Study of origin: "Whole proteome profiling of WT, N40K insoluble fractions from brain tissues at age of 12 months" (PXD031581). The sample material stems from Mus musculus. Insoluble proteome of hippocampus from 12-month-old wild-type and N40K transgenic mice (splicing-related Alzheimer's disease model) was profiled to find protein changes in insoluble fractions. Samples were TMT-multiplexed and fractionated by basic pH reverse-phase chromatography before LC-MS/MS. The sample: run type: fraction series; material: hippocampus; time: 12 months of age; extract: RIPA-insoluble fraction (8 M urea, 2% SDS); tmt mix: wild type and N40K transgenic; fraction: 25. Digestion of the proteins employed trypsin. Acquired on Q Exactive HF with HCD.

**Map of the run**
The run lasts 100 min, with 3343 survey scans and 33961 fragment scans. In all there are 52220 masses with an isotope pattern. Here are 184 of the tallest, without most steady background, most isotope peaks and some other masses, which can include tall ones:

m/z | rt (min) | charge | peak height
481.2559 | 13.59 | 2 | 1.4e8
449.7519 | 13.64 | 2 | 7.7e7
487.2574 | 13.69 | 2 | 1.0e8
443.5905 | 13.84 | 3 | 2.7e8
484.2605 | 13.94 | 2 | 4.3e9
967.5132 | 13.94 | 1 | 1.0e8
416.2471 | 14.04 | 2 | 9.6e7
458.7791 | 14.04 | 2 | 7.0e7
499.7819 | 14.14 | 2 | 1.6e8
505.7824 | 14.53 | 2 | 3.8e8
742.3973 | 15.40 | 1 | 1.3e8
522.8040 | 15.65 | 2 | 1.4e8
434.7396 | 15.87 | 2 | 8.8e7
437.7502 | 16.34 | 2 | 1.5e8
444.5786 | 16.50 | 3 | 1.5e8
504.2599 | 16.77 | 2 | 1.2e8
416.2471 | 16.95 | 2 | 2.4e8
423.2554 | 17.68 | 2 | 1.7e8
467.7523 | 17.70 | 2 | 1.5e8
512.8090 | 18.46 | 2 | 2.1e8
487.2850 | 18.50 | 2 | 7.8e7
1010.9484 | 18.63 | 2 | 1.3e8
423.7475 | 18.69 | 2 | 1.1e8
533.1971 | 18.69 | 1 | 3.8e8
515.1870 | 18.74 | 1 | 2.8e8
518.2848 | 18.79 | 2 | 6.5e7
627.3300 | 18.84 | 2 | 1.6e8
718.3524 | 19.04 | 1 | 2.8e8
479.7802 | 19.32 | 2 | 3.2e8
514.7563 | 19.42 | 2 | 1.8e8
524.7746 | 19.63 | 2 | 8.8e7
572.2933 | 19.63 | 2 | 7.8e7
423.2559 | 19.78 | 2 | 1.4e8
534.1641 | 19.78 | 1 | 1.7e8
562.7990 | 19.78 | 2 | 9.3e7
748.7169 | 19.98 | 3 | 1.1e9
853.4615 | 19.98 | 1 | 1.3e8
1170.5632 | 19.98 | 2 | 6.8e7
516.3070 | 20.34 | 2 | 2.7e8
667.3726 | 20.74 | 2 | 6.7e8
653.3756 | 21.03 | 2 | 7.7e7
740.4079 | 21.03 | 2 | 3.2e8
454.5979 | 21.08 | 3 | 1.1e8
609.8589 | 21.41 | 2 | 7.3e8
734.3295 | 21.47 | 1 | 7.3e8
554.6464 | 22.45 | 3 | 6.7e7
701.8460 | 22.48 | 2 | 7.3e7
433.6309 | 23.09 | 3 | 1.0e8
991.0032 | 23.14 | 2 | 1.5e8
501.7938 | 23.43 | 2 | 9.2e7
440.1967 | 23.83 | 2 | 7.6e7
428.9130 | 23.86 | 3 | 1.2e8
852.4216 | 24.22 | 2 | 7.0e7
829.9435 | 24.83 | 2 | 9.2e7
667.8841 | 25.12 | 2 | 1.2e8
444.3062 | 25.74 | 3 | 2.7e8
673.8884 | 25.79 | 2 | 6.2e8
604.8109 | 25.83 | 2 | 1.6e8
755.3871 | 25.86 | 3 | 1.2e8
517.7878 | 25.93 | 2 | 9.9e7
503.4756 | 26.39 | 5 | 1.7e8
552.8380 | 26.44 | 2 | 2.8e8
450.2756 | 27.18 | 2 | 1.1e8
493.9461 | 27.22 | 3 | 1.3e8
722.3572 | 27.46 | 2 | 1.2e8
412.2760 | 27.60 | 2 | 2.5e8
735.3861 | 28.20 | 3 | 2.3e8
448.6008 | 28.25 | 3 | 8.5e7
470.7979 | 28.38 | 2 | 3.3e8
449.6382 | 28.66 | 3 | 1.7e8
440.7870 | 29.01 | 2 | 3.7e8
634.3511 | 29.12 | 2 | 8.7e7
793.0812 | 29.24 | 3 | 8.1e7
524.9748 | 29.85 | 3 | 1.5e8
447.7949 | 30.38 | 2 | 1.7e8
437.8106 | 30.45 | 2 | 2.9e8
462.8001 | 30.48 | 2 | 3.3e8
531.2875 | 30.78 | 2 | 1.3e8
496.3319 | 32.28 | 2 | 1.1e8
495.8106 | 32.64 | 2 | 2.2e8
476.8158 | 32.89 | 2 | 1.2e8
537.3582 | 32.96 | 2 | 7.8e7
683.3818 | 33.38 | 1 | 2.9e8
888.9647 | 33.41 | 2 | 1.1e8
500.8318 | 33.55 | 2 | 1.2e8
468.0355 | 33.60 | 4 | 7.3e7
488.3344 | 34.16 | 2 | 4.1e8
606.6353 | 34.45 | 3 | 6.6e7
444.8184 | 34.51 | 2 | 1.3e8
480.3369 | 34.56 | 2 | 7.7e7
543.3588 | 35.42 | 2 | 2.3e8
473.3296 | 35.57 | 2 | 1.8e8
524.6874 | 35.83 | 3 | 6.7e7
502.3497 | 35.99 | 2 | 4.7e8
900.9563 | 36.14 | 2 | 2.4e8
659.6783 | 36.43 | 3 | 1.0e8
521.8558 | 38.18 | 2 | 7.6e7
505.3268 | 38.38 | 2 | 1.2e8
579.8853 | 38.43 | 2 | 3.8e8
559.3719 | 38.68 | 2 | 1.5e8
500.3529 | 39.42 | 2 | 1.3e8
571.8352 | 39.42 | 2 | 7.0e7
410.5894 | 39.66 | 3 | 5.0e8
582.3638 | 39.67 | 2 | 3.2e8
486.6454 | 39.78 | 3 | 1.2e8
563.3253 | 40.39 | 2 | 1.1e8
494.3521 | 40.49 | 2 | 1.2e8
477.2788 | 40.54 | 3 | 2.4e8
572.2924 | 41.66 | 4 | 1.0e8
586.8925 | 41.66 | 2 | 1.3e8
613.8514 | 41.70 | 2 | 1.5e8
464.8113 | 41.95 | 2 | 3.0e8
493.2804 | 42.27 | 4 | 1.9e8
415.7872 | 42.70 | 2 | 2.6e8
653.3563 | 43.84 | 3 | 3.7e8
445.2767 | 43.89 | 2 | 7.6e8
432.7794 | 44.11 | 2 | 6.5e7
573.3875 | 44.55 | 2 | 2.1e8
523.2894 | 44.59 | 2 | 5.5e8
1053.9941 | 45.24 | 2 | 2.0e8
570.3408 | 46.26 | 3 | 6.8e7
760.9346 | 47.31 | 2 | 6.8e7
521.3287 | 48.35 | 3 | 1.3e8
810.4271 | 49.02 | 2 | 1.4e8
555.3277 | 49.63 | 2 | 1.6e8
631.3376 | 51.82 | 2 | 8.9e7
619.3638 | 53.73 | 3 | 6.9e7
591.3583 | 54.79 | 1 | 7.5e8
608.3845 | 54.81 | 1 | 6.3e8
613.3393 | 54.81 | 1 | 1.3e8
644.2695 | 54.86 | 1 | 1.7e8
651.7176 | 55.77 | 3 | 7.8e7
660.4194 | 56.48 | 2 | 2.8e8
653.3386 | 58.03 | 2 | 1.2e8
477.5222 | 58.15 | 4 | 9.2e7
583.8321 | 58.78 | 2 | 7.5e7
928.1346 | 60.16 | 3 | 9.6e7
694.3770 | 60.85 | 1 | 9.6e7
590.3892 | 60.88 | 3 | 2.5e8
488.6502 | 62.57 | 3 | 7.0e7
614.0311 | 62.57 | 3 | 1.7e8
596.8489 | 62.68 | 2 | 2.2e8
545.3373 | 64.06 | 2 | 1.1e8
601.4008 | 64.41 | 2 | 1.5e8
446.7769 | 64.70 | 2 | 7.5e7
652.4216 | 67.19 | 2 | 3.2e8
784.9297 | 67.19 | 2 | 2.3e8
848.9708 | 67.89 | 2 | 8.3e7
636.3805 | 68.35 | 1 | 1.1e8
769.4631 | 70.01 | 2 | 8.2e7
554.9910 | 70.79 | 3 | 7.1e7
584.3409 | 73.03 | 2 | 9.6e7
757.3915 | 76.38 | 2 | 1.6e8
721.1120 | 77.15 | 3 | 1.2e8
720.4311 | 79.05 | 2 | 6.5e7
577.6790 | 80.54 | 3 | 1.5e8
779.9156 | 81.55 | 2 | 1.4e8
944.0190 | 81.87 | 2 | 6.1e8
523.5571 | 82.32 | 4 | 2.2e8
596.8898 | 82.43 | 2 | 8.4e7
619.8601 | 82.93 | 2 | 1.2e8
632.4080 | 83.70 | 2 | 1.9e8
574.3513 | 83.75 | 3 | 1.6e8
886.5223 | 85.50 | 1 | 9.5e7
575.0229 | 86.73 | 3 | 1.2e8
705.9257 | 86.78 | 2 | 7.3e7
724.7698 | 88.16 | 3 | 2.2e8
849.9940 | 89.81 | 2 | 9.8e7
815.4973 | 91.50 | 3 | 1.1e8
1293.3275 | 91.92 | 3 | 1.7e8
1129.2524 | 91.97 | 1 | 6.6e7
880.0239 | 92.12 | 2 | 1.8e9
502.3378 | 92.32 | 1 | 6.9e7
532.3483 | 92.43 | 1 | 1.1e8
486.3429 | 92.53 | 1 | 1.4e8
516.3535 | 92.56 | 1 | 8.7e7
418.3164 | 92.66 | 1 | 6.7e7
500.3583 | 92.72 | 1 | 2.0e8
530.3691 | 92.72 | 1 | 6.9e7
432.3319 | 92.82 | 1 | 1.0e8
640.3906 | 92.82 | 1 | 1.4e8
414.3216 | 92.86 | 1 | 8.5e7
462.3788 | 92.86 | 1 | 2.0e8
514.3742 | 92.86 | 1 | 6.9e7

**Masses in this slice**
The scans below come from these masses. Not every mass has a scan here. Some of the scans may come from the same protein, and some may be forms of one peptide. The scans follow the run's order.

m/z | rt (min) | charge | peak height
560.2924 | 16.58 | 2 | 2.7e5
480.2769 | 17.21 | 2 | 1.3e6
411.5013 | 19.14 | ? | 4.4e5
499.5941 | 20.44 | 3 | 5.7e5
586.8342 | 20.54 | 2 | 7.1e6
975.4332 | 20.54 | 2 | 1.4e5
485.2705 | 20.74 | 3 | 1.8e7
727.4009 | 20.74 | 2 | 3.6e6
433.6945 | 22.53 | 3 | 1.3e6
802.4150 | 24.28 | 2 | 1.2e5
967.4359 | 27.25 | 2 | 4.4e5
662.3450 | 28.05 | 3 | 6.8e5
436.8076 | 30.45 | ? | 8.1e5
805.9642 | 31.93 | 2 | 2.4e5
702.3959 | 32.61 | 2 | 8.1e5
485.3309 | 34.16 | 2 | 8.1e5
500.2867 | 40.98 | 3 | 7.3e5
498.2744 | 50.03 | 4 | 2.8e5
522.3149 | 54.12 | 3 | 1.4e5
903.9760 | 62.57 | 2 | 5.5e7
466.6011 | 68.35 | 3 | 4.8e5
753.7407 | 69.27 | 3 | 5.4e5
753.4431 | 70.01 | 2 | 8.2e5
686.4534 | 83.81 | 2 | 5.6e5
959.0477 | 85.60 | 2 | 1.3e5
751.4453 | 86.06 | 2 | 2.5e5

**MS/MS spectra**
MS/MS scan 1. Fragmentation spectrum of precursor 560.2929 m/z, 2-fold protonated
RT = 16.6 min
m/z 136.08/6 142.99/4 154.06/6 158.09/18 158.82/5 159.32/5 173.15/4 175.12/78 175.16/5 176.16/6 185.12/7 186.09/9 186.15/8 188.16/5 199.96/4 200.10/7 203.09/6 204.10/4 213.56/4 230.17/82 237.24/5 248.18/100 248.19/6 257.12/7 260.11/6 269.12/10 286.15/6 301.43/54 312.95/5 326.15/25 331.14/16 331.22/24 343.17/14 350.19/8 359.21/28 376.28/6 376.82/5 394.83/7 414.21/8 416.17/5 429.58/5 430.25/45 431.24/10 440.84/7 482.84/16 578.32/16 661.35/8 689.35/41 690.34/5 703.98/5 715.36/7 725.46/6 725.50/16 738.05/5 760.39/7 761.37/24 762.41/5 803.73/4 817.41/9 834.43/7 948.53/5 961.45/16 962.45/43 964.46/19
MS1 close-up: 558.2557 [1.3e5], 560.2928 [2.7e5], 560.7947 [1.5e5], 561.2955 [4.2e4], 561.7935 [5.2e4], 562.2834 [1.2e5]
Proposed peptides: {"[TMT6plex]-EAMQAGQR": "probable"}
From: Ran-binding protein 17 (Ranbp17, Q99NF8)
Explained peaks:
- 230.17: tag ion
- 175.12: y1
- 430.25: b2
- 689.35: b4
- 359.21: b1
- 331.22: a1
- 761.37: y7
- 158.09: y1-NH3
- 331.14: internal-AMQ
- 343.17: y3-NH3
- 431.24: y4
- 817.41: b6
- 414.21: y4-NH3
- 661.35: a4
- 760.39: b5
- 257.12: internal-QAG
- 286.15: y2-NH3
- 690.34: y6

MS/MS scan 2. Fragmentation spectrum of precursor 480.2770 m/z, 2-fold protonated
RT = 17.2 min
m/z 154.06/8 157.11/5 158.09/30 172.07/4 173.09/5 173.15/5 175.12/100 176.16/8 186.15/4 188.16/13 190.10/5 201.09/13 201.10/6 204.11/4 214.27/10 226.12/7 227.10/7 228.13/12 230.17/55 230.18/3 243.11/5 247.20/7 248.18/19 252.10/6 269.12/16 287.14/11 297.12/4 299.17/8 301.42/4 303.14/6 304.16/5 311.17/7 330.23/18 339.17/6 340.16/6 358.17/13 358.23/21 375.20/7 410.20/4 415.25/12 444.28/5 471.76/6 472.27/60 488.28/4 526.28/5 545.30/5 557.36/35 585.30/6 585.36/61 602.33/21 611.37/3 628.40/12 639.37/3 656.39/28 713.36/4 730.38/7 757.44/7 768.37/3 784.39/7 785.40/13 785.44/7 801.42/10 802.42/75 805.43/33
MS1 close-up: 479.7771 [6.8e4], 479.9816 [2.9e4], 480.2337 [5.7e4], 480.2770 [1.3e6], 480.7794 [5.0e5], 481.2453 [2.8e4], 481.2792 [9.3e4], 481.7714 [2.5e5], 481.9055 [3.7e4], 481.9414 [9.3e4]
Proposed peptides: {"[TMT6plex]-QGGLAER": "secure"}
From: Caveolae-associated protein 3 (Cavin3, Q91VJ2)
Explained peaks:
- 175.12: y1
- 585.36: b4
- 472.27: b3
- 230.17: tag ion
- 557.36: a4
- 158.09: y1-NH3
- 656.39: b5
- 602.33: y6
- 358.23: b1
- 330.23: a1
- 358.17: y3-NH3
- 201.09: internal-AE
- 628.40: a5
- 228.13: internal-GGL
- 415.25: b2
- 287.14: y2-NH3
- 299.17: internal-GGLA
- 757.44: a6
- 785.44: b6
- 375.20: y3
- 471.76: precursor-NH3++
- 585.30: y6-NH3
- 304.16: y2
- 173.09: internal-AE-CO
- 157.11: y1-H2O
- 545.30: y5
- 444.28: a3
- 488.28: y4
- 639.37: b5-NH3

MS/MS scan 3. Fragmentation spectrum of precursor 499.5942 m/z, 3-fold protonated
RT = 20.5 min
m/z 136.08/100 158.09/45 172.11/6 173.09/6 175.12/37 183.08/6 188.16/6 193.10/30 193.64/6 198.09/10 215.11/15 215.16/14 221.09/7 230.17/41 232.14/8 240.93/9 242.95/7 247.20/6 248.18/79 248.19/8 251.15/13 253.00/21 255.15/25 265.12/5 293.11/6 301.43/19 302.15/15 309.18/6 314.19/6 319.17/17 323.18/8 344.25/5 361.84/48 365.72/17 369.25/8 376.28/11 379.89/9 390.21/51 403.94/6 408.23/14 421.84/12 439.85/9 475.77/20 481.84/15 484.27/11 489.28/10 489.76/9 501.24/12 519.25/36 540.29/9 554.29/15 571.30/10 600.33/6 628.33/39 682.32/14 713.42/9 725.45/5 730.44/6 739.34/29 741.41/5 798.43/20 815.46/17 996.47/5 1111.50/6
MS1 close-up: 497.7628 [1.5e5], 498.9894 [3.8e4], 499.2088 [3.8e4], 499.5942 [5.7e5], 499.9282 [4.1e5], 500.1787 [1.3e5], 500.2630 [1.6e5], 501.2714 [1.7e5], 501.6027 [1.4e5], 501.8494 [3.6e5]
Proposed peptides: {"[TMT6plex]-RDSGLGYEASGR": "secure"}
From: LIM domain-containing protein 1 (Limd1, Q9QXD8)
Explained peaks:
- 136.08: imm(Y)
- 390.21: y4
- 158.09: y1-NH3
- 230.17: tag ion
- 628.33: b4-NH3
- 175.12: y1
- 519.25: y5
- 193.10: internal-GY-CO
- 739.34: y7
- 798.43: b6-NH3
- 319.17: y3
- 815.46: b6
- 302.15: y3-NH3
- 215.11: y2-NH3
- 554.29: b8++
- 408.23: b6++
- 682.32: y6
- 251.15: b2++
- 501.24: y5-H2O
- 484.27: b2-NH3
- 571.30: b3-NH3
- 489.76: b7++
- 323.18: b4++
- 232.14: y2
- 221.09: internal-GY
- 293.11: internal-YE
- 193.64: b1++
- 1111.50: y11
- 741.41: b5-NH3
- 265.12: internal-YE-CO
- 996.47: y10

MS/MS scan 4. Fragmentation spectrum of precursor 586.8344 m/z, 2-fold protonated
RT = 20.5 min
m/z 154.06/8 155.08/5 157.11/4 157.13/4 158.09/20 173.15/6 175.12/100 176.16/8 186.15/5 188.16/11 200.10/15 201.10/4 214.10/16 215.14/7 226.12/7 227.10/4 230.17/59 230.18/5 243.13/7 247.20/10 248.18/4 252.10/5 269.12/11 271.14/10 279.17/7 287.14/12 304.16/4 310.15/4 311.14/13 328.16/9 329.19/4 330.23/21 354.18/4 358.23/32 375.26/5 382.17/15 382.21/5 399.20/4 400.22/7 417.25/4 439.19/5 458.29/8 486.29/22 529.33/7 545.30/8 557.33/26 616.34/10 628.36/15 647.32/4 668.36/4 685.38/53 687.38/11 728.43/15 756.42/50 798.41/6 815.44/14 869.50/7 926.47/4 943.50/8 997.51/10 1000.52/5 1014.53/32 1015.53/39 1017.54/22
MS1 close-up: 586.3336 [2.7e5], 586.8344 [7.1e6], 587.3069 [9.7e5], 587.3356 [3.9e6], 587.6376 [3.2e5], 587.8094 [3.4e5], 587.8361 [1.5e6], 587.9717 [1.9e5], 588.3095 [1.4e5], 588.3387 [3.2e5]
Proposed peptides: {"[TMT6plex]-QQAAGALER": "secure"}
From: Short transient receptor potential channel 4 (Trpc4, Q9QUQ5)
Explained peaks:
- 175.12: y1
- 230.17: tag ion
- 685.38: b5
- 756.42: b6
- 358.23: b1
- 557.33: b3
- 486.29: b2
- 330.23: a1
- 158.09: y1-NH3
- 200.10: internal-QA
- 728.43: a6
- 628.36: b4
- 815.44: y8
- 287.14: y2-NH3
- 687.38: y7
- 616.34: y6
- 271.14: internal-QAA
- 328.16: internal-QAAG
- 458.29: a2
- 545.30: y5
- 400.22: y3-NH3
- 529.33: a3
- 243.13: internal-LE
- 869.50: b7
- 215.14: internal-LE-CO
- 798.41: y8-NH3
- 304.16: y2
- 417.25: y3
- 157.11: y1-H2O
- 668.36: b5-NH3

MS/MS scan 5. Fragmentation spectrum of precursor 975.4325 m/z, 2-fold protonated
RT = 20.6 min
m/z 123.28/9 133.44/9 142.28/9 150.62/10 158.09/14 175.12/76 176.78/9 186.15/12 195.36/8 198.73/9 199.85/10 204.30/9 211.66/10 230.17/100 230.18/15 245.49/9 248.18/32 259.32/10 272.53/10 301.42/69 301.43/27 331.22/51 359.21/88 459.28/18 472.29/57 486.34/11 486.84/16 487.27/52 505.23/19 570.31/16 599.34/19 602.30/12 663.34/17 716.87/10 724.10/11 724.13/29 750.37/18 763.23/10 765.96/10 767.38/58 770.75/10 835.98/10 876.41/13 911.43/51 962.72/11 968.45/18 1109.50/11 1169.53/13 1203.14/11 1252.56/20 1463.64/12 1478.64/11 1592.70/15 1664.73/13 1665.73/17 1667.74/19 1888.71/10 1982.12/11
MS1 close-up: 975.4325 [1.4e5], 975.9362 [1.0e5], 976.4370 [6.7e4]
Proposed peptides: {"[TMT6plex]-EQM[Oxidation]M[Oxidation]NSSMSSGSGSLR": "probable"}
From: Disks large homolog 3 (Dlg3, P70175)
Explained peaks:
- 230.17: tag ion
- 359.21: b1
- 175.12: y1
- 487.27: b2
- 331.22: a1
- 1252.56: y13-CH4SO
- 750.37: y8
- 968.45: y10
- 459.28: a2
- 663.34: y7
- 570.31: b3-CH4SO
- 158.09: y1-NH3
- 1169.53: y12

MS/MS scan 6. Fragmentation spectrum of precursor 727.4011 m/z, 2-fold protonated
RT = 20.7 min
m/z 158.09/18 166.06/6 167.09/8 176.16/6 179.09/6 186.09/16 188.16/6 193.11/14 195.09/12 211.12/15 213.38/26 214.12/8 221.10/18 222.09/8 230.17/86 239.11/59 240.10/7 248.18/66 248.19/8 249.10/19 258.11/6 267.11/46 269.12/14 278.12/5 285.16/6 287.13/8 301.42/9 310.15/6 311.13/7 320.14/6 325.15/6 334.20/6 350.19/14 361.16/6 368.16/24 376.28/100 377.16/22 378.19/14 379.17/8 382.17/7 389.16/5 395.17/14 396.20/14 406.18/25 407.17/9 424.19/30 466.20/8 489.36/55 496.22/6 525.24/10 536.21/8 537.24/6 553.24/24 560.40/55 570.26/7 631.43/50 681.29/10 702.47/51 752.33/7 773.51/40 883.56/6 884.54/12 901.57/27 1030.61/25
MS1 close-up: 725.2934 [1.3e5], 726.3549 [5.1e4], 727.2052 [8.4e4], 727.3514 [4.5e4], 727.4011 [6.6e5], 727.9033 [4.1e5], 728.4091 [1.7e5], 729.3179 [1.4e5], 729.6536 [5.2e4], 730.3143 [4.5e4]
Proposed peptides: {"NATHEQAAAALK[TMT6plex]": "secure"}
From: Disks large homolog 3 (Dlg3, P70175)
Explained peaks:
- 376.28: y1
- 230.17: tag ion
- 239.11: internal-TH
- 489.36: y2
- 560.40: y3
- 702.47: y5
- 631.43: y4
- 267.11: internal-HE
- 773.51: y6
- 424.19: b4
- 901.57: y7
- 1030.61: y8
- 406.18: b4-H2O
- 553.24: b5
- 368.16: b7-NH3++
- 377.16: internal-HEQ-H2O
- 249.10: internal-HE-H2O
- 221.10: internal-TH-H2O
- 158.09: a2
- 186.09: b2
- 211.12: internal-TH-CO
- 395.17: internal-HEQ
- 269.12: b3-H2O
- 396.20: a4
- 884.54: y7-NH3
- 525.24: a5
- 681.29: b6
- 407.17: b4-NH3
- 287.13: b3
- 536.21: b5-NH3
- 214.12: internal-AAA
- 466.20: internal-HEQA
- 240.10: internal-EQ-H2O
- 752.33: b7
- 285.16: internal-AAAA
- 496.22: internal-THEQ
- 310.15: internal-ATH
- 258.11: internal-EQ

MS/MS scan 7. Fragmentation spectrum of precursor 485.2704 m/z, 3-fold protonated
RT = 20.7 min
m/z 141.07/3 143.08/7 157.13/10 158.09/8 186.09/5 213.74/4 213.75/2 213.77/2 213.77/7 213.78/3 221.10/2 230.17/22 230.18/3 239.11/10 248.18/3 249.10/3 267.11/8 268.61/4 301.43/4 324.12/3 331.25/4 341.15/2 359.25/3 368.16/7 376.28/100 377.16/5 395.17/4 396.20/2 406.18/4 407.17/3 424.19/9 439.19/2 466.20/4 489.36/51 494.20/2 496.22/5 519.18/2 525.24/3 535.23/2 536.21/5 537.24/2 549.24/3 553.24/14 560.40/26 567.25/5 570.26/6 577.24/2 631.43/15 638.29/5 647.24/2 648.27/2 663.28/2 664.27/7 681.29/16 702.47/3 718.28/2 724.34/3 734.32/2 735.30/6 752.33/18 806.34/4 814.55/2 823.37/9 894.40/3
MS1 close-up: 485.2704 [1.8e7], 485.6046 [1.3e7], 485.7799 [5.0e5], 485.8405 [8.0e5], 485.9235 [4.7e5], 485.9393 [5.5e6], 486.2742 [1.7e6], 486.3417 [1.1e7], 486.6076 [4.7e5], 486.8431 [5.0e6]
The same neutral mass as scan 6, in a different charge state and at about the same time. The peaks in common include that scan's b5, b6, b7, y1, y2, y3, y4 and y5.
Proposed peptides: {"NATHEQAAAALK[TMT6plex]": "secure"}
From: Disks large homolog 3 (Dlg3, P70175)
Explained peaks:
- 376.28: y1
- 489.36: y2
- 560.40: y3
- 230.17: tag ion
- 752.33: b7
- 681.29: b6
- 631.43: y4
- 553.24: b5
- 239.11: internal-TH
- 424.19: b4
- 823.37: b8
- 158.09: a2
- 267.11: internal-HE
- 143.08: internal-AA
- 368.16: b7-NH3++
- 664.27: b6-NH3
- 735.30: b7-NH3
- 186.09: b2
- 536.21: b5-NH3
- 496.22: internal-THEQ
- 377.16: internal-HEQ-H2O
- 268.61: b5-NH3++
- 406.18: b4-H2O
- 466.20: internal-HEQA
- 395.17: internal-HEQ
- 806.34: b8-NH3
- 359.25: y1-NH3
- 724.34: a7
- 525.24: a5
- 407.17: b4-NH3
- 702.47: y5
- 249.10: internal-HE-H2O
- 894.40: b9
- 734.32: b7-H2O
- 439.19: b9-NH3++
- 221.10: internal-TH-H2O
- 396.20: a4
- 535.23: b5-H2O
- 663.28: b6-H2O
- 341.15: b6++

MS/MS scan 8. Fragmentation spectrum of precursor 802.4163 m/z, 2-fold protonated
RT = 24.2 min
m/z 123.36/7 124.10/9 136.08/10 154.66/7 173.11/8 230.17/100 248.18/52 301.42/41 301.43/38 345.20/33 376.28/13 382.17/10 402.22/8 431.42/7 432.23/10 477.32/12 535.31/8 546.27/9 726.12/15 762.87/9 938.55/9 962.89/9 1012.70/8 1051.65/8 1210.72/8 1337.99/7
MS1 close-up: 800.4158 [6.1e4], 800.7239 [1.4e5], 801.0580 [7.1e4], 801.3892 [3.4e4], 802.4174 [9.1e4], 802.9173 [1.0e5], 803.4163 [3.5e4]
Proposed peptides: {"[TMT6plex]-DSNTSYTETK[TMT6plex]": "favoured"}
From: Apoptotic chromatin condensation inducer in the nucleus (Acin1, Q9JIX8), if the peptide is right
Explained peaks:
- 230.17: tag ion
- 345.20: b1
- 376.28: y1
- 477.32: y2
- 136.08: imm(Y)
- 432.23: b2
- 546.27: b3

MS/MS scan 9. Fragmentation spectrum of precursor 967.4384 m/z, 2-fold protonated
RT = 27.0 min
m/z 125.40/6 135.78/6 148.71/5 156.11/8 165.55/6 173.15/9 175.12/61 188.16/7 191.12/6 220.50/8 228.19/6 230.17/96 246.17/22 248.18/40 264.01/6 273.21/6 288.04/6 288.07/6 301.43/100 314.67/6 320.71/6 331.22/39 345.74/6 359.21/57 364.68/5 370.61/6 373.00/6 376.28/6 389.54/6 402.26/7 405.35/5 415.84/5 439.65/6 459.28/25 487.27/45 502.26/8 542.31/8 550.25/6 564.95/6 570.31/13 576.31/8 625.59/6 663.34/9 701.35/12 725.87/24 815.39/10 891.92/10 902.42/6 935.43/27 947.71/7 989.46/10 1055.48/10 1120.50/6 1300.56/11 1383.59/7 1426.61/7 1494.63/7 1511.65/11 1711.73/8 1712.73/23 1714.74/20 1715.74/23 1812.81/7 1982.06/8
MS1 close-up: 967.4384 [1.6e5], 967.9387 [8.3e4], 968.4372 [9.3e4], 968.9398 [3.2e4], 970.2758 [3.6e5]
Compared with scan 5, this peptide measures about 15.99 Da lighter. The peaks in common include scan 5's b1, b2, y1 and y7.
Proposed peptides: {"[TMT6plex]-EQM[Oxidation]MNSSMSSGSGSLR": "favoured", "[TMT6plex]-EQMM[Oxidation]NSSMSSGSGSLR": "outside chance"}
From: Disks large homolog 3 (Dlg3, P70175)
Explained peaks (first sequence):
- 230.17: tag ion
- 175.12: y1
- 359.21: b1
- 487.27: b2
- 331.22: a1
- 935.43: precursor-CH4SO++
- 459.28: a2
- 570.31: b3-CH4SO
- 701.35: b4-CH4SO
- 1300.56: y13
- 1511.65: y15-CH4SO
- 1055.48: y11
- 989.46: b7-CH4SO
- 815.39: b5-CH4SO
- 663.34: y7
- 502.26: y5-NH3
- 576.31: y6
- 1383.59: y14-CH4SO
- 902.42: b6-CH4SO
- 1120.50: b8-CH4SO

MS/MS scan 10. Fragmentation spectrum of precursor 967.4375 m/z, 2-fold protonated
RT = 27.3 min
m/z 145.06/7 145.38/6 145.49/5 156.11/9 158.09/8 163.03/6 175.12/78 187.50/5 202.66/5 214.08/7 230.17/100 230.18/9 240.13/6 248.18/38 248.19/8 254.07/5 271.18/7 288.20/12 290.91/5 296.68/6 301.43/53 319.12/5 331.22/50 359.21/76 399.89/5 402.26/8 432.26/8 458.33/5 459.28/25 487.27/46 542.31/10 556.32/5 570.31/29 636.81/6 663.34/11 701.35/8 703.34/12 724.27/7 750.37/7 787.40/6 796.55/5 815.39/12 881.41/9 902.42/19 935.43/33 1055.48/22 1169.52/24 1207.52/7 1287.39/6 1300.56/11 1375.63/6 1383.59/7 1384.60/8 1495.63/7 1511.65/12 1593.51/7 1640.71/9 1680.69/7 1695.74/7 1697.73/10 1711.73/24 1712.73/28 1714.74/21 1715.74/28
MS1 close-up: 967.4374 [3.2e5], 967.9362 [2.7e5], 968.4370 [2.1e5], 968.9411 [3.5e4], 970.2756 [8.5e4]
Compared with scan 5, this peptide measures about 15.99 Da lighter. Recurring here: that scan's b1, b2, y1, y7, y8 and y12.
Proposed peptides: {"[TMT6plex]-EQM[Oxidation]MNSSMSSGSGSLR": "probable", "[TMT6plex]-EQMM[Oxidation]NSSMSSGSGSLR": "outside chance"}
From: Disks large homolog 3 (Dlg3, P70175)
Explained peaks (first sequence):
- 230.17: tag ion
- 175.12: y1
- 359.21: b1
- 331.22: a1
- 487.27: b2
- 935.43: precursor-CH4SO++
- 570.31: b3-CH4SO
- 459.28: a2
- 1169.52: y12
- 1055.48: y11
- 902.42: b6-CH4SO
- 815.39: b5-CH4SO
- 1511.65: y15-CH4SO
- 288.20: y2
- 1300.56: y13
- 663.34: y7
- 881.41: y9
- 158.09: y1-NH3
- 432.26: y4
- 701.35: b4-CH4SO
- 1384.60: y14-CH4SO iso1
- 750.37: y8
- 1695.74: b15-CH4SO
- 1207.52: b9-CH4SO
- 1495.63: b13-CH4SO
- 271.18: y2-NH3
- 1383.59: y14-CH4SO
- 319.12: internal-SSGS

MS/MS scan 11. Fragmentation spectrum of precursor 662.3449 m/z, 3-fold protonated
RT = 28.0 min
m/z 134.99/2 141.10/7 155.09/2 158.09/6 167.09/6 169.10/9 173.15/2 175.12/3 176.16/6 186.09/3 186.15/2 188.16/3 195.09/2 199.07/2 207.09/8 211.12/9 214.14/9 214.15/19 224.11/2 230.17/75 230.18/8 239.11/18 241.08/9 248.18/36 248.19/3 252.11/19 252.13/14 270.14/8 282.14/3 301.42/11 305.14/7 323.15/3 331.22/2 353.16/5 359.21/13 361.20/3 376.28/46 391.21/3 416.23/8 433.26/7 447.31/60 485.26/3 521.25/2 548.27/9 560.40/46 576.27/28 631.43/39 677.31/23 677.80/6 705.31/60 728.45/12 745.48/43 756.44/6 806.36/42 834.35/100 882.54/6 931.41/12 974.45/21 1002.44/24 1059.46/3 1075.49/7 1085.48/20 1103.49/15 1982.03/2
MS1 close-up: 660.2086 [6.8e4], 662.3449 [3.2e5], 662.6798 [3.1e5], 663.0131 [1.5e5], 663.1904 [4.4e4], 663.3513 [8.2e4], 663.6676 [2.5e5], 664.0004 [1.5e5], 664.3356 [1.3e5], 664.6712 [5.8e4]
Proposed peptides: unknown

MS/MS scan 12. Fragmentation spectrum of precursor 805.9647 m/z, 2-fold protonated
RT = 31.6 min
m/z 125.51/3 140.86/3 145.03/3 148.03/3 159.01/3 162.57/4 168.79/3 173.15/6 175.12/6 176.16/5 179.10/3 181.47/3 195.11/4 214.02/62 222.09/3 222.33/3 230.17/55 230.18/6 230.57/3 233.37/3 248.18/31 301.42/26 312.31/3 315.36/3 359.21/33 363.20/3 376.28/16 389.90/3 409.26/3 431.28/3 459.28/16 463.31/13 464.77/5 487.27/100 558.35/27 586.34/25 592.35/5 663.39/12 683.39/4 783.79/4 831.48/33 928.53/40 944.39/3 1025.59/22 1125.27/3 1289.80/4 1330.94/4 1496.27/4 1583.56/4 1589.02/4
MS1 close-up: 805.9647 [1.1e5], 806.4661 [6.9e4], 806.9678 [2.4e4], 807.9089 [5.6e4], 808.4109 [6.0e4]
Proposed peptides: {"[TMT6plex]-EQVPPPAAESK[TMT6plex]": "secure"}
From: Transmembrane protein 214 (Tmem214, Q8BM55)
Explained peaks:
- 487.27: b2
- 230.17: tag ion
- 928.53: y7
- 359.21: b1
- 831.48: y6
- 558.35: a3
- 586.34: b3
- 1025.59: y8
- 459.28: a2
- 376.28: y1
- 463.31: y2
- 663.39: y4
- 592.35: y3
- 464.77: y7++
- 683.39: b4
- 195.11: internal-PP
- 363.20: internal-PPPA

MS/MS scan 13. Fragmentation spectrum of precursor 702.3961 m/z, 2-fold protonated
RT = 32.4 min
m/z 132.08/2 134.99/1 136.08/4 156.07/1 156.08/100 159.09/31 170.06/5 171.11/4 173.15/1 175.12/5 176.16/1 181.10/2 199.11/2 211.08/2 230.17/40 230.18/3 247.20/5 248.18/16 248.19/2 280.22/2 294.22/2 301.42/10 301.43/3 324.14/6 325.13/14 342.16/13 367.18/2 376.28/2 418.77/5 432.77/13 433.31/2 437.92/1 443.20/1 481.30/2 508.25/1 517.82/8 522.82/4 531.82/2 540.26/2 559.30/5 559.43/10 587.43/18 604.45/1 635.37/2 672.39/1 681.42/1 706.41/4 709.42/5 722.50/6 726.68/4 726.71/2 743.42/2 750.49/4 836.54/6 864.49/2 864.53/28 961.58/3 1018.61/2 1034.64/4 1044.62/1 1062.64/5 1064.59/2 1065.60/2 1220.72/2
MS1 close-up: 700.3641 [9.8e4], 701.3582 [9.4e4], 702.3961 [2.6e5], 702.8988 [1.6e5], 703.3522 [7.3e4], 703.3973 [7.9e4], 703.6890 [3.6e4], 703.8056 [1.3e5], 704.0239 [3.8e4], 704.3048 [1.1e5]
Proposed peptides: {"[TMT6plex]-K[TMT6plex]YNPTWH": "secure"}
From: Dynein light chain 2, cytoplasmic (Dynll2, Q9D0M5) (or a close relative)
Explained peaks:
- 156.08: y1
- 230.17: tag ion
- 159.09: imm(W)
- 864.53: b3
- 587.43: b1
- 342.16: y2
- 559.43: a1
- 324.14: y2-H2O
- 722.50: a2
- 836.54: a3
- 1062.64: b5
- 171.11: internal-PT-CO
- 136.08: imm(Y)
- 750.49: b2
- 1034.64: a5
- 522.82: b5-H2O++
- 961.58: b4
- 531.82: b5++
- 199.11: internal-PT
- 481.30: b4++
- 540.26: y4
- 181.10: internal-PT-H2O
- 443.20: y3
- 1044.62: b5-H2O

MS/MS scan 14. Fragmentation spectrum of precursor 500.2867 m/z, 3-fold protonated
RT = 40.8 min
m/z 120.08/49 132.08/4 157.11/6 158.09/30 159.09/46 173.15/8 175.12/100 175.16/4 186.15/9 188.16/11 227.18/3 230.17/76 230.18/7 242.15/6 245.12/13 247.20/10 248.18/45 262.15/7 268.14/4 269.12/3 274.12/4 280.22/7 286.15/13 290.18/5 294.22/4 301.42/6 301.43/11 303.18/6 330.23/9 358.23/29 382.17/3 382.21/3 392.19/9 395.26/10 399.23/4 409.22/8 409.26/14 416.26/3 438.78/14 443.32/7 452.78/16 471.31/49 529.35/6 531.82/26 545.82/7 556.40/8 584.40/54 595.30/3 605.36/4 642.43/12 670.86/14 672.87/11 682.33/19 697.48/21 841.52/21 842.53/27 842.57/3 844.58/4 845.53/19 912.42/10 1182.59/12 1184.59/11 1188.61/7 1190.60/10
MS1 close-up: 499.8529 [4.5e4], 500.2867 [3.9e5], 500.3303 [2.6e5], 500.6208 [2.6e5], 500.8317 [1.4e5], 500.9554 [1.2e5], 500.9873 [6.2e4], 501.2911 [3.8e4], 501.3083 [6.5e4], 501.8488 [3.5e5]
Proposed peptides: {"[TMT6plex]-K[TMT6plex]TESWFSR": "secure"}
From: Protein transport protein Sec16A (Sec16a, E9QAT4)
Explained peaks:
- 175.12: y1
- 230.17: tag ion
- 120.08: imm(F)
- 159.09: imm(W)
- 158.09: y1-NH3
- 682.33: y5
- 452.78: b4++
- 409.26: b3++
- 245.12: y2-NH3
- 912.42: y7
- 392.19: y3-NH3
- 409.22: y3
- 262.15: y2
- 545.82: b5++
- 157.11: y1-H2O
- 294.22: b1++
- 595.30: y4

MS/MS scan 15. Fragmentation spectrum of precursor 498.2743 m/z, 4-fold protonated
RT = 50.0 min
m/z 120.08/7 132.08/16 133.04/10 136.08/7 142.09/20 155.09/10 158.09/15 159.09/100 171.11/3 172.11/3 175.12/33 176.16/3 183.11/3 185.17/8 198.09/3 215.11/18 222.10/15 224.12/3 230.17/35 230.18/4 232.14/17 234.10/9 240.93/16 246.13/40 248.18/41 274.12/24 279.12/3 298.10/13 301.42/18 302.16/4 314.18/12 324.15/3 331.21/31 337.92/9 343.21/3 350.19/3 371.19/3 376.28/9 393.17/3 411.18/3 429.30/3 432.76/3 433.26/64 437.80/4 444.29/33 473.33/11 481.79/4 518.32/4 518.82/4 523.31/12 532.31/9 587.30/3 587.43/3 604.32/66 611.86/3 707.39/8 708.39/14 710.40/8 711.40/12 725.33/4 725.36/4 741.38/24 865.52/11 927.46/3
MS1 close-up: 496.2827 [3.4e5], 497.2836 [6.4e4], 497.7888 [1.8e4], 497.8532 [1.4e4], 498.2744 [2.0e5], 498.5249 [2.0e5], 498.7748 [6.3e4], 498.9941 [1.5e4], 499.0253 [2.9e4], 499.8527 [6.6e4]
Proposed peptides: {"[TMT6plex]-K[TMT6plex]YN[Deamidated]PTWHC[Carbamidomethyl]IVGR": "probable"}
From: Dynein light chain 2, cytoplasmic (Dynll2, Q9D0M5) (or a close relative)
Explained peaks:
- 159.09: imm(W)
- 604.32: y5
- 433.26: b3++
- 246.13: internal-C[Carbamidomethyl]I-CO
- 230.17: tag ion
- 175.12: y1
- 444.29: y4
- 331.21: y3
- 741.38: y6
- 274.12: internal-C[Carbamidomethyl]I
- 215.11: y2-NH3
- 232.14: y2
- 158.09: y1-NH3
- 298.10: internal-HC[Carbamidomethyl]
- 314.18: y3-NH3
- 523.31: b5-H2O++
- 865.52: b3
- 133.04: imm(C(cam))
- 532.31: b5++
- 136.08: imm(Y)
- 481.79: b4++
- 587.43: b1
- 587.30: y5-NH3
- 927.46: y7
- 324.15: internal-WH
- 411.18: internal-HC[Carbamidomethyl]I
- 371.19: y6++

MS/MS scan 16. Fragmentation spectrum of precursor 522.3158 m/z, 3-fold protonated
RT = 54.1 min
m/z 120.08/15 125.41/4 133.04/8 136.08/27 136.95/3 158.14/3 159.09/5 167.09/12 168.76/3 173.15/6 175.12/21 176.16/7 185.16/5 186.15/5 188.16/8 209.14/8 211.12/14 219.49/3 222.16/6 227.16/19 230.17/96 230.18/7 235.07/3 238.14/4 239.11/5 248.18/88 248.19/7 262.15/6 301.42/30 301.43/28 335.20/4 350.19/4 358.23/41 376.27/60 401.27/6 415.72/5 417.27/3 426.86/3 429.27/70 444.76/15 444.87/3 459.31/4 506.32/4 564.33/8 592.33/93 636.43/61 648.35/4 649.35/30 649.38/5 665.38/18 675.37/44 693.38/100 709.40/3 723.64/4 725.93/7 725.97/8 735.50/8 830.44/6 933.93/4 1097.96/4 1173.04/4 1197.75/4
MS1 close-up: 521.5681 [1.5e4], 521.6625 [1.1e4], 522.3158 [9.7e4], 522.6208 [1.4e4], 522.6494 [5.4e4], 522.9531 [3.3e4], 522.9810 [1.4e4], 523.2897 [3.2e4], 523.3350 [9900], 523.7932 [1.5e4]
Proposed peptides: {"[TMT6plex]-QAYTHVIFK[TMT6plex]": "secure"}
From: Endosome/lysosome-associated apoptosis and autophagy regulator family member 2 (Elapor2, Q3UZV7)
Explained peaks:
- 693.38: b4
- 230.17: tag ion
- 592.33: b3
- 429.27: b2
- 636.43: y3
- 376.27: y1
- 675.37: b4-H2O
- 358.23: b1
- 136.08: imm(Y)
- 665.38: a4
- 120.08: imm(F)
- 211.12: internal-TH-CO
- 735.50: y4
- 564.33: a3
- 830.44: b5
- 401.27: a2
- 415.72: b5++
- 239.11: internal-TH
- 506.32: y2-NH3

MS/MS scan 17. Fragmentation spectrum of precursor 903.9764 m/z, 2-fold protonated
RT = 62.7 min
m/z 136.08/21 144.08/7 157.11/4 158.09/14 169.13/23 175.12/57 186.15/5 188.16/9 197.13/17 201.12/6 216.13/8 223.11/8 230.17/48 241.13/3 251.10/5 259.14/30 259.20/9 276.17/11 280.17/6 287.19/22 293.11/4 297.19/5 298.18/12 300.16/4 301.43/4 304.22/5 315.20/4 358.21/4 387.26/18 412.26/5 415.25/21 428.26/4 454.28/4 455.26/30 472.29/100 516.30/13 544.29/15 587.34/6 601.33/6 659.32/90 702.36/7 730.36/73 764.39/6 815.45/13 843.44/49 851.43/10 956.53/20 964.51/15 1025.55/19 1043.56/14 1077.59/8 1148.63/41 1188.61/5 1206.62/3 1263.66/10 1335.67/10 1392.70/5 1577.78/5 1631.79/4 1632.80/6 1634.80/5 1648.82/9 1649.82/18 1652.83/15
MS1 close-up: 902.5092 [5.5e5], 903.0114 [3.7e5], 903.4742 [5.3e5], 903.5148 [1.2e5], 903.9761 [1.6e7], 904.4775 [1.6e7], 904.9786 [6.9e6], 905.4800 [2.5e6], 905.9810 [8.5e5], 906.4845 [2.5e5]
Proposed peptides: {"[TMT6plex]-GQEDAILSYEPVTR": "secure"}
From: Disks large homolog 3 (Dlg3, P70175)
Explained peaks:
- 472.29: y4
- 659.32: b4
- 730.36: b5
- 175.12: y1
- 843.44: b6
- 230.17: tag ion
- 1148.63: y10
- 259.14: y2-NH3
- 455.26: y4-NH3
- 169.13: internal-PV-CO
- 287.19: b1
- 415.25: b2
- 136.08: imm(Y)
- 956.53: b7
- 1025.55: b8-H2O
- 387.26: a2
- 197.13: internal-PV
- 544.29: b3
- 964.51: y8
- 1043.56: b8
- 158.09: y1-NH3
- 815.45: a6
- 516.30: a3
- 298.18: internal-PVT
- 276.17: y2
- 851.43: y7
- 1263.66: y11
- 1335.67: b10
- 259.20: a1
- 1077.59: y9
- 223.11: internal-SY-CO
- 702.36: a5
- 601.33: y5
- 764.39: y6
- 201.12: internal-LS
- 280.17: internal-PVT-H2O
- 251.10: internal-SY
- 1392.70: y12
- 1188.61: b9-H2O
- 293.11: internal-YE
- 300.16: internal-DAI
- 157.11: y1-H2O
- 454.28: y4-H2O
- 358.21: y3-NH3
- 1206.62: b9

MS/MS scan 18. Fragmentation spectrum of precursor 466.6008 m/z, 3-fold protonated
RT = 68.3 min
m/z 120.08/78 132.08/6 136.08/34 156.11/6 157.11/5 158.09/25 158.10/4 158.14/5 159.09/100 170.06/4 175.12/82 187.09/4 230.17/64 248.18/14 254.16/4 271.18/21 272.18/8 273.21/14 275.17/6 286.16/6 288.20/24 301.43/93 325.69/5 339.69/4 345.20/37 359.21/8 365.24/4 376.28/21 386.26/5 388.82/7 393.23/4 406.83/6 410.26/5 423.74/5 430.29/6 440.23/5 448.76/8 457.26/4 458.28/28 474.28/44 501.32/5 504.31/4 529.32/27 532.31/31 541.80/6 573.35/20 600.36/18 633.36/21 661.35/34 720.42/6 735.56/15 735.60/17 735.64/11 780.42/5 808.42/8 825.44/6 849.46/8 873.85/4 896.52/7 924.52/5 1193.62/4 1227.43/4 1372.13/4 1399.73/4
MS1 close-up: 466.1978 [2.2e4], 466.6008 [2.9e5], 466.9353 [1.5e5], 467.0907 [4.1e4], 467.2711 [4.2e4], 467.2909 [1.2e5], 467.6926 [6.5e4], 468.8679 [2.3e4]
Proposed peptides: {"[TMT6plex]-YREFVWLR": "secure"}
From: Sorting nexin-10 (Snx10, Q9CWT3) (or a close relative)
Explained peaks:
- 159.09: imm(W)
- 175.12: y1
- 120.08: imm(F)
- 230.17: tag ion
- 474.28: y3
- 661.35: b3-NH3
- 136.08: imm(Y)
- 532.31: b2-NH3
- 158.09: y1-NH3
- 288.20: y2
- 271.18: y2-NH3
- 573.35: y4
- 808.42: b4-NH3
- 849.46: y6
- 896.52: a5
- 720.42: y5
- 286.16: internal-VW
- 275.17: b2++
- 825.44: b4
- 924.52: b5
- 157.11: y1-H2O
- 457.26: y3-NH3
- 393.23: b1
- 365.24: a1
- 339.69: b3++

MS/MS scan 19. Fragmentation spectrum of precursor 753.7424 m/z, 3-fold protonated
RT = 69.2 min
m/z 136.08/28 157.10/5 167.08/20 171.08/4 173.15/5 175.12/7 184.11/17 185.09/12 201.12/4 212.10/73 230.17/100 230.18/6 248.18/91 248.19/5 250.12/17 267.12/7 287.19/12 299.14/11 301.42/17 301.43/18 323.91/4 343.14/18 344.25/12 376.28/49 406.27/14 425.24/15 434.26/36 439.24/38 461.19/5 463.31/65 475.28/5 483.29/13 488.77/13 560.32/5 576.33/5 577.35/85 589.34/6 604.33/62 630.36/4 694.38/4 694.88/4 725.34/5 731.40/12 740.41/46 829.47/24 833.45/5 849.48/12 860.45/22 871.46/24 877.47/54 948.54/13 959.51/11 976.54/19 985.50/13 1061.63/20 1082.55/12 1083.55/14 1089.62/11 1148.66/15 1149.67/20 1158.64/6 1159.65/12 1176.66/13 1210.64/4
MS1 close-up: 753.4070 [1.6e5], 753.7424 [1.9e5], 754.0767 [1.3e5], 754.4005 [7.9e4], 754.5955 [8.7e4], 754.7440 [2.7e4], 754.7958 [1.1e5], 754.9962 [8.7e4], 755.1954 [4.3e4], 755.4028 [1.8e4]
Proposed peptides: {"[TMT6plex]-RNFTEVLSPNMYNSK[TMT6plex] isolated at M+1": "secure"}
From: Threonine--tRNA ligase 2, cytoplasmic (Tars3, Q8BLY2)
Explained peaks:
- 230.17: tag ion
- 577.35: y3
- 212.10: internal-PN
- 463.31: y2
- 877.47: b5
- 376.28: y1
- 740.41: y4
- 439.24: b5++
- 136.08: imm(Y)
- 871.46: y5
- 860.45: b5-NH3
- 1061.63: a7
- 1149.67: a8 iso1
- 167.08: internal-SP-H2O
- 976.54: b6
- 343.14: internal-PNM
- 184.11: internal-PN-CO
- 1148.66: a8
- 1083.55: y7 iso1
- 948.54: a6
- 483.29: b2-NH3
- 488.77: b6++
- 985.50: y6
- 1176.66: b8
- 1159.65: b8-H2O iso1
- 731.40: b4-NH3
- 1082.55: y7
- 185.09: internal-SP
- 849.48: a5
- 1089.62: b7
- 299.14: internal-SPN
- 959.51: b6-NH3
- 1158.64: b8-H2O
- 560.32: y3-NH3
- 157.10: internal-SP-CO
- 694.88: b10++ iso1
- 201.12: internal-LS
- 630.36: b3-NH3
- 694.38: b10++

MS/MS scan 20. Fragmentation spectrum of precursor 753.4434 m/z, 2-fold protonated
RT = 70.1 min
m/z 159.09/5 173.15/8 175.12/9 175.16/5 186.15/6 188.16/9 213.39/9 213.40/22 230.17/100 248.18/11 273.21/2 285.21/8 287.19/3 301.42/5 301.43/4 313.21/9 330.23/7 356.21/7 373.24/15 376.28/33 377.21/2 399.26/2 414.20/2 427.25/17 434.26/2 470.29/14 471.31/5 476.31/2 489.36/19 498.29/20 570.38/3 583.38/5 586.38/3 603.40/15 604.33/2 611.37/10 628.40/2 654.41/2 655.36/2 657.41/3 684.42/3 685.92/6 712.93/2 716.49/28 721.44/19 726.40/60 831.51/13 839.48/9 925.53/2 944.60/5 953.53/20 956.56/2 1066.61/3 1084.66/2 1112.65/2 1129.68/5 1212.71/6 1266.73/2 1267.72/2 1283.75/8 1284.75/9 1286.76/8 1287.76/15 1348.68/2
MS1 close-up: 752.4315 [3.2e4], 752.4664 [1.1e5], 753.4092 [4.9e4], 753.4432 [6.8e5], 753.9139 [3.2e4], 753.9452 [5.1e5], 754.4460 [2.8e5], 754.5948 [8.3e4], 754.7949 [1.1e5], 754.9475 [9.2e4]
Proposed peptides: {"[TMT6plex]-M[Oxidation]NALDLNLK[TMT6plex]": "secure"}
From: Heme oxygenase 2 (Hmox2, O70252)
Explained peaks:
- 230.17: tag ion
- 726.40: b5-CH4SO
- 376.28: y1
- 716.49: y4
- 953.53: b7-CH4SO
- 498.29: b3-CH4SO
- 721.44: precursor-CH4SO++
- 489.36: y2
- 427.25: b2-CH4SO
- 603.40: y3
- 831.51: y5
- 611.37: b4-CH4SO
- 839.48: b6-CH4SO
- 944.60: y6
- 1129.68: y8
- 586.38: y3-NH3
- 1066.61: b8-CH4SO
- 1112.65: y8-NH3
- 377.21: b1

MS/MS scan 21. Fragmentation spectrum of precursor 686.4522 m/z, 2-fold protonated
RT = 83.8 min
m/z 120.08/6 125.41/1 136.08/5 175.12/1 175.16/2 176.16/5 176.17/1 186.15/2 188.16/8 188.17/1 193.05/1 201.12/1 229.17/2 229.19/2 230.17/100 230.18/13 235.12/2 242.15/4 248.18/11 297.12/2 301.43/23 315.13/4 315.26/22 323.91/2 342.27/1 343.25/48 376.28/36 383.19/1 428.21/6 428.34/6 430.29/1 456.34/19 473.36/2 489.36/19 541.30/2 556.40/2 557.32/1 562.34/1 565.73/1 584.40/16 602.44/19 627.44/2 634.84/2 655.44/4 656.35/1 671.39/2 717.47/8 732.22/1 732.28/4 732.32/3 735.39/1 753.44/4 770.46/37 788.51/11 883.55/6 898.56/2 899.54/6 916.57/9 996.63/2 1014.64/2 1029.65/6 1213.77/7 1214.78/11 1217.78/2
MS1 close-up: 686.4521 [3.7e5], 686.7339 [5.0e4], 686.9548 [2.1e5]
Proposed peptides: {"[TMT6plex]-LIQADILK[TMT6plex]": "secure"}
From: Neurotrophin-3 (Ntf3, P20181)
Explained peaks:
- 230.17: tag ion
- 343.25: b1
- 770.46: b5
- 376.28: y1
- 315.26: a1
- 602.44: y3
- 456.34: b2
- 489.36: y2
- 584.40: b3
- 788.51: y5
- 916.57: y6
- 717.47: y4
- 1029.65: y7
- 883.55: b6
- 428.21: internal-IQAD
- 899.54: y6-NH3
- 428.34: a2
- 315.13: internal-QAD
- 753.44: b5-NH3
- 655.44: b4
- 242.15: internal-IQ
- 996.63: b7
- 556.40: a3
- 627.44: a4
- 898.56: y6-H2O

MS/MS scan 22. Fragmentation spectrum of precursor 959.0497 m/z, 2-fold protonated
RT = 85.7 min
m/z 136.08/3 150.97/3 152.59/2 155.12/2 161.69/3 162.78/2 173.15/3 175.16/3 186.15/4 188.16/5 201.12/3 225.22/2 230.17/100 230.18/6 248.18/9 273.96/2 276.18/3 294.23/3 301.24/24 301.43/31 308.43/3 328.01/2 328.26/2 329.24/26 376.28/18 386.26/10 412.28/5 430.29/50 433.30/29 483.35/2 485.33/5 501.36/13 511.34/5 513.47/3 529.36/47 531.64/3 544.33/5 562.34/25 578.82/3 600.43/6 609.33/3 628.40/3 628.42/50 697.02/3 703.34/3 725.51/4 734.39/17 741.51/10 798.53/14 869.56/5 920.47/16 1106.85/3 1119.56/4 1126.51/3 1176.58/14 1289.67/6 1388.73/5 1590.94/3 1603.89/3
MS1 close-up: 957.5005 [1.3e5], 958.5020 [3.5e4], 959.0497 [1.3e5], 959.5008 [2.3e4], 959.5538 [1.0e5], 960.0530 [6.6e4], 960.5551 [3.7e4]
Proposed peptides: {"[TMT6plex]-VTVVLGAQWGDEGK[TMT6plex]": "secure"}
From: Adenylosuccinate synthetase isozyme 1 (Adss1, P28650) (or a close relative)
Explained peaks:
- 230.17: tag ion
- 628.42: b4
- 430.29: b2
- 529.36: b3
- 433.30: y2
- 329.24: b1
- 562.34: y3
- 301.24: a1
- 376.28: y1
- 734.39: y5
- 920.47: y6
- 798.53: b6
- 1176.58: y9
- 501.36: a3
- 741.51: b5
- 1289.67: y10
- 600.43: a4
- 869.56: b7
- 544.33: y3-H2O
- 412.28: b2-H2O
- 511.34: b3-H2O
- 1388.73: y11
- 1119.56: y8
- 201.12: internal-TV

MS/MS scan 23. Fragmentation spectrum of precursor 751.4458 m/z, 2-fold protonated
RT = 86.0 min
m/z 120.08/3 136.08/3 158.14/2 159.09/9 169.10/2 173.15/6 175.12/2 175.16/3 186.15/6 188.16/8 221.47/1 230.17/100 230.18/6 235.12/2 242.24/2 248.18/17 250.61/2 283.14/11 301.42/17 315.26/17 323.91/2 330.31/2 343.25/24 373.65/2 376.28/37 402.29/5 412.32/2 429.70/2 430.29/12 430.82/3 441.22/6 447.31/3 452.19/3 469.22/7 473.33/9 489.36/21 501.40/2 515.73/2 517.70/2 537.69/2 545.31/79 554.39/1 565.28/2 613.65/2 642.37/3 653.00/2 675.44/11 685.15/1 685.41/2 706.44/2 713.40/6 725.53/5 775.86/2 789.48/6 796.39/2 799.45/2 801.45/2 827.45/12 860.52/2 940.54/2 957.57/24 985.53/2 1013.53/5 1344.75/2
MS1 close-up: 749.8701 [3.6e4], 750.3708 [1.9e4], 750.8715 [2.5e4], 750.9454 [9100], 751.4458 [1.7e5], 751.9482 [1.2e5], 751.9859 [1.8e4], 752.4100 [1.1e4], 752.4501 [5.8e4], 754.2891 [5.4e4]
Proposed peptides: {"[TMT6plex]-LSDPANWLK[TMT6plex]": "secure"}
From: Cadherin-2 (Cdh2, P15116)
Explained peaks:
- 230.17: tag ion
- 545.31: b3
- 376.28: y1
- 343.25: b1
- 957.57: y6
- 489.36: y2
- 315.26: a1
- 827.45: b6
- 430.29: b2
- 675.44: y3
- 283.14: internal-PAN
- 159.09: imm(W)
- 469.22: internal-PANW
- 789.48: y4
- 713.40: b5
- 1013.53: b7
- 402.29: a2
- 642.37: b4
- 985.53: a7
- 940.54: y6-NH3
- 860.52: y5
- 685.41: a5
- 169.10: internal-PA
- 799.45: a6

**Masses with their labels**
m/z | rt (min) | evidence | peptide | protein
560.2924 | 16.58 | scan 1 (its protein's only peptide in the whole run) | [TMT6plex]-EAMQAGQR | Ranbp17 (rests on one peptide)
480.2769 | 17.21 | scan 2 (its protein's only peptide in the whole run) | [TMT6plex]-QGGLAER | Cavin3 (rests on one peptide)
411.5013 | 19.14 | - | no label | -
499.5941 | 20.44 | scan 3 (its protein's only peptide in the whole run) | [TMT6plex]-RDSGLGYEASGR | Limd1 (rests on one peptide)
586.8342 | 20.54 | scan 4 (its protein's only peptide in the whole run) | [TMT6plex]-QQAAGALER | Trpc4 (rests on one peptide)
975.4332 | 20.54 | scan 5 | [TMT6plex]-EQM[Oxidation]M[Oxidation]NSSMSSGSGSLR | Dlg3
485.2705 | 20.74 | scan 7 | NATHEQAAAALK[TMT6plex] | Dlg3
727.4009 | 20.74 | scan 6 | NATHEQAAAALK[TMT6plex] | Dlg3
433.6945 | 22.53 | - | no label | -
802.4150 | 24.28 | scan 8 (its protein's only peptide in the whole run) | [TMT6plex]-DSNTSYTETK[TMT6plex] (uncertain) | Acin1, if the peptide is right (rests on one peptide)
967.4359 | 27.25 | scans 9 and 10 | [TMT6plex]-EQM[Oxidation]MNSSMSSGSGSLR (site uncertain) | Dlg3
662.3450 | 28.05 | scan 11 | no label | -
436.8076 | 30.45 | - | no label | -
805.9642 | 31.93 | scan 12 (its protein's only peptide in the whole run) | [TMT6plex]-EQVPPPAAESK[TMT6plex] | Tmem214 (rests on one peptide)
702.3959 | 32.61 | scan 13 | [TMT6plex]-K[TMT6plex]YNPTWH | Dynll2 (or a close relative)
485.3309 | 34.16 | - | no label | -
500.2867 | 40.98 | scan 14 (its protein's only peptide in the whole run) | [TMT6plex]-K[TMT6plex]TESWFSR | Sec16a (rests on one peptide)
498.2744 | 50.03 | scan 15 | [TMT6plex]-K[TMT6plex]YN[Deamidated]PTWHC[Carbamidomethyl]IVGR | Dynll2 (or a close relative)
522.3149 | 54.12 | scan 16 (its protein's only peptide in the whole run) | [TMT6plex]-QAYTHVIFK[TMT6plex] | Elapor2 (rests on one peptide)
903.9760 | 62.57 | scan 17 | [TMT6plex]-GQEDAILSYEPVTR | Dlg3
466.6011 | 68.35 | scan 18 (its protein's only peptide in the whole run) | [TMT6plex]-YREFVWLR | Snx10 (or a close relative) (rests on one peptide)
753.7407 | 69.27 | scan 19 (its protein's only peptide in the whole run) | [TMT6plex]-RNFTEVLSPNMYNSK[TMT6plex] isolated at M+1 | Tars3 (rests on one peptide)
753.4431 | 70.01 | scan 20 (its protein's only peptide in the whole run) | [TMT6plex]-M[Oxidation]NALDLNLK[TMT6plex] | Hmox2 (rests on one peptide)
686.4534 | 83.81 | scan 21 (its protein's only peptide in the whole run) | [TMT6plex]-LIQADILK[TMT6plex] | Ntf3 (rests on one peptide)
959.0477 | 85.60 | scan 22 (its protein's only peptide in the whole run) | [TMT6plex]-VTVVLGAQWGDEGK[TMT6plex] | Adss1 (or a close relative) (rests on one peptide)
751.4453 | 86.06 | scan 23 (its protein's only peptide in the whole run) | [TMT6plex]-LSDPANWLK[TMT6plex] | Cdh2 (rests on one peptide)

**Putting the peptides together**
- Scans 5, 6, 7, 9, 10 and 17: 3 peptides of Disks large homolog 3 (Dlg3, P70175). These scans cover residues 460-471, 500-515 and 640-653 of its 849 residues.
- Scans 13 and 15: 2 peptides of Dynein light chain 2, cytoplasmic (Dynll2, Q9D0M5). These scans cover residues 49-60 of its 89 residues. Each could also come from a close relative.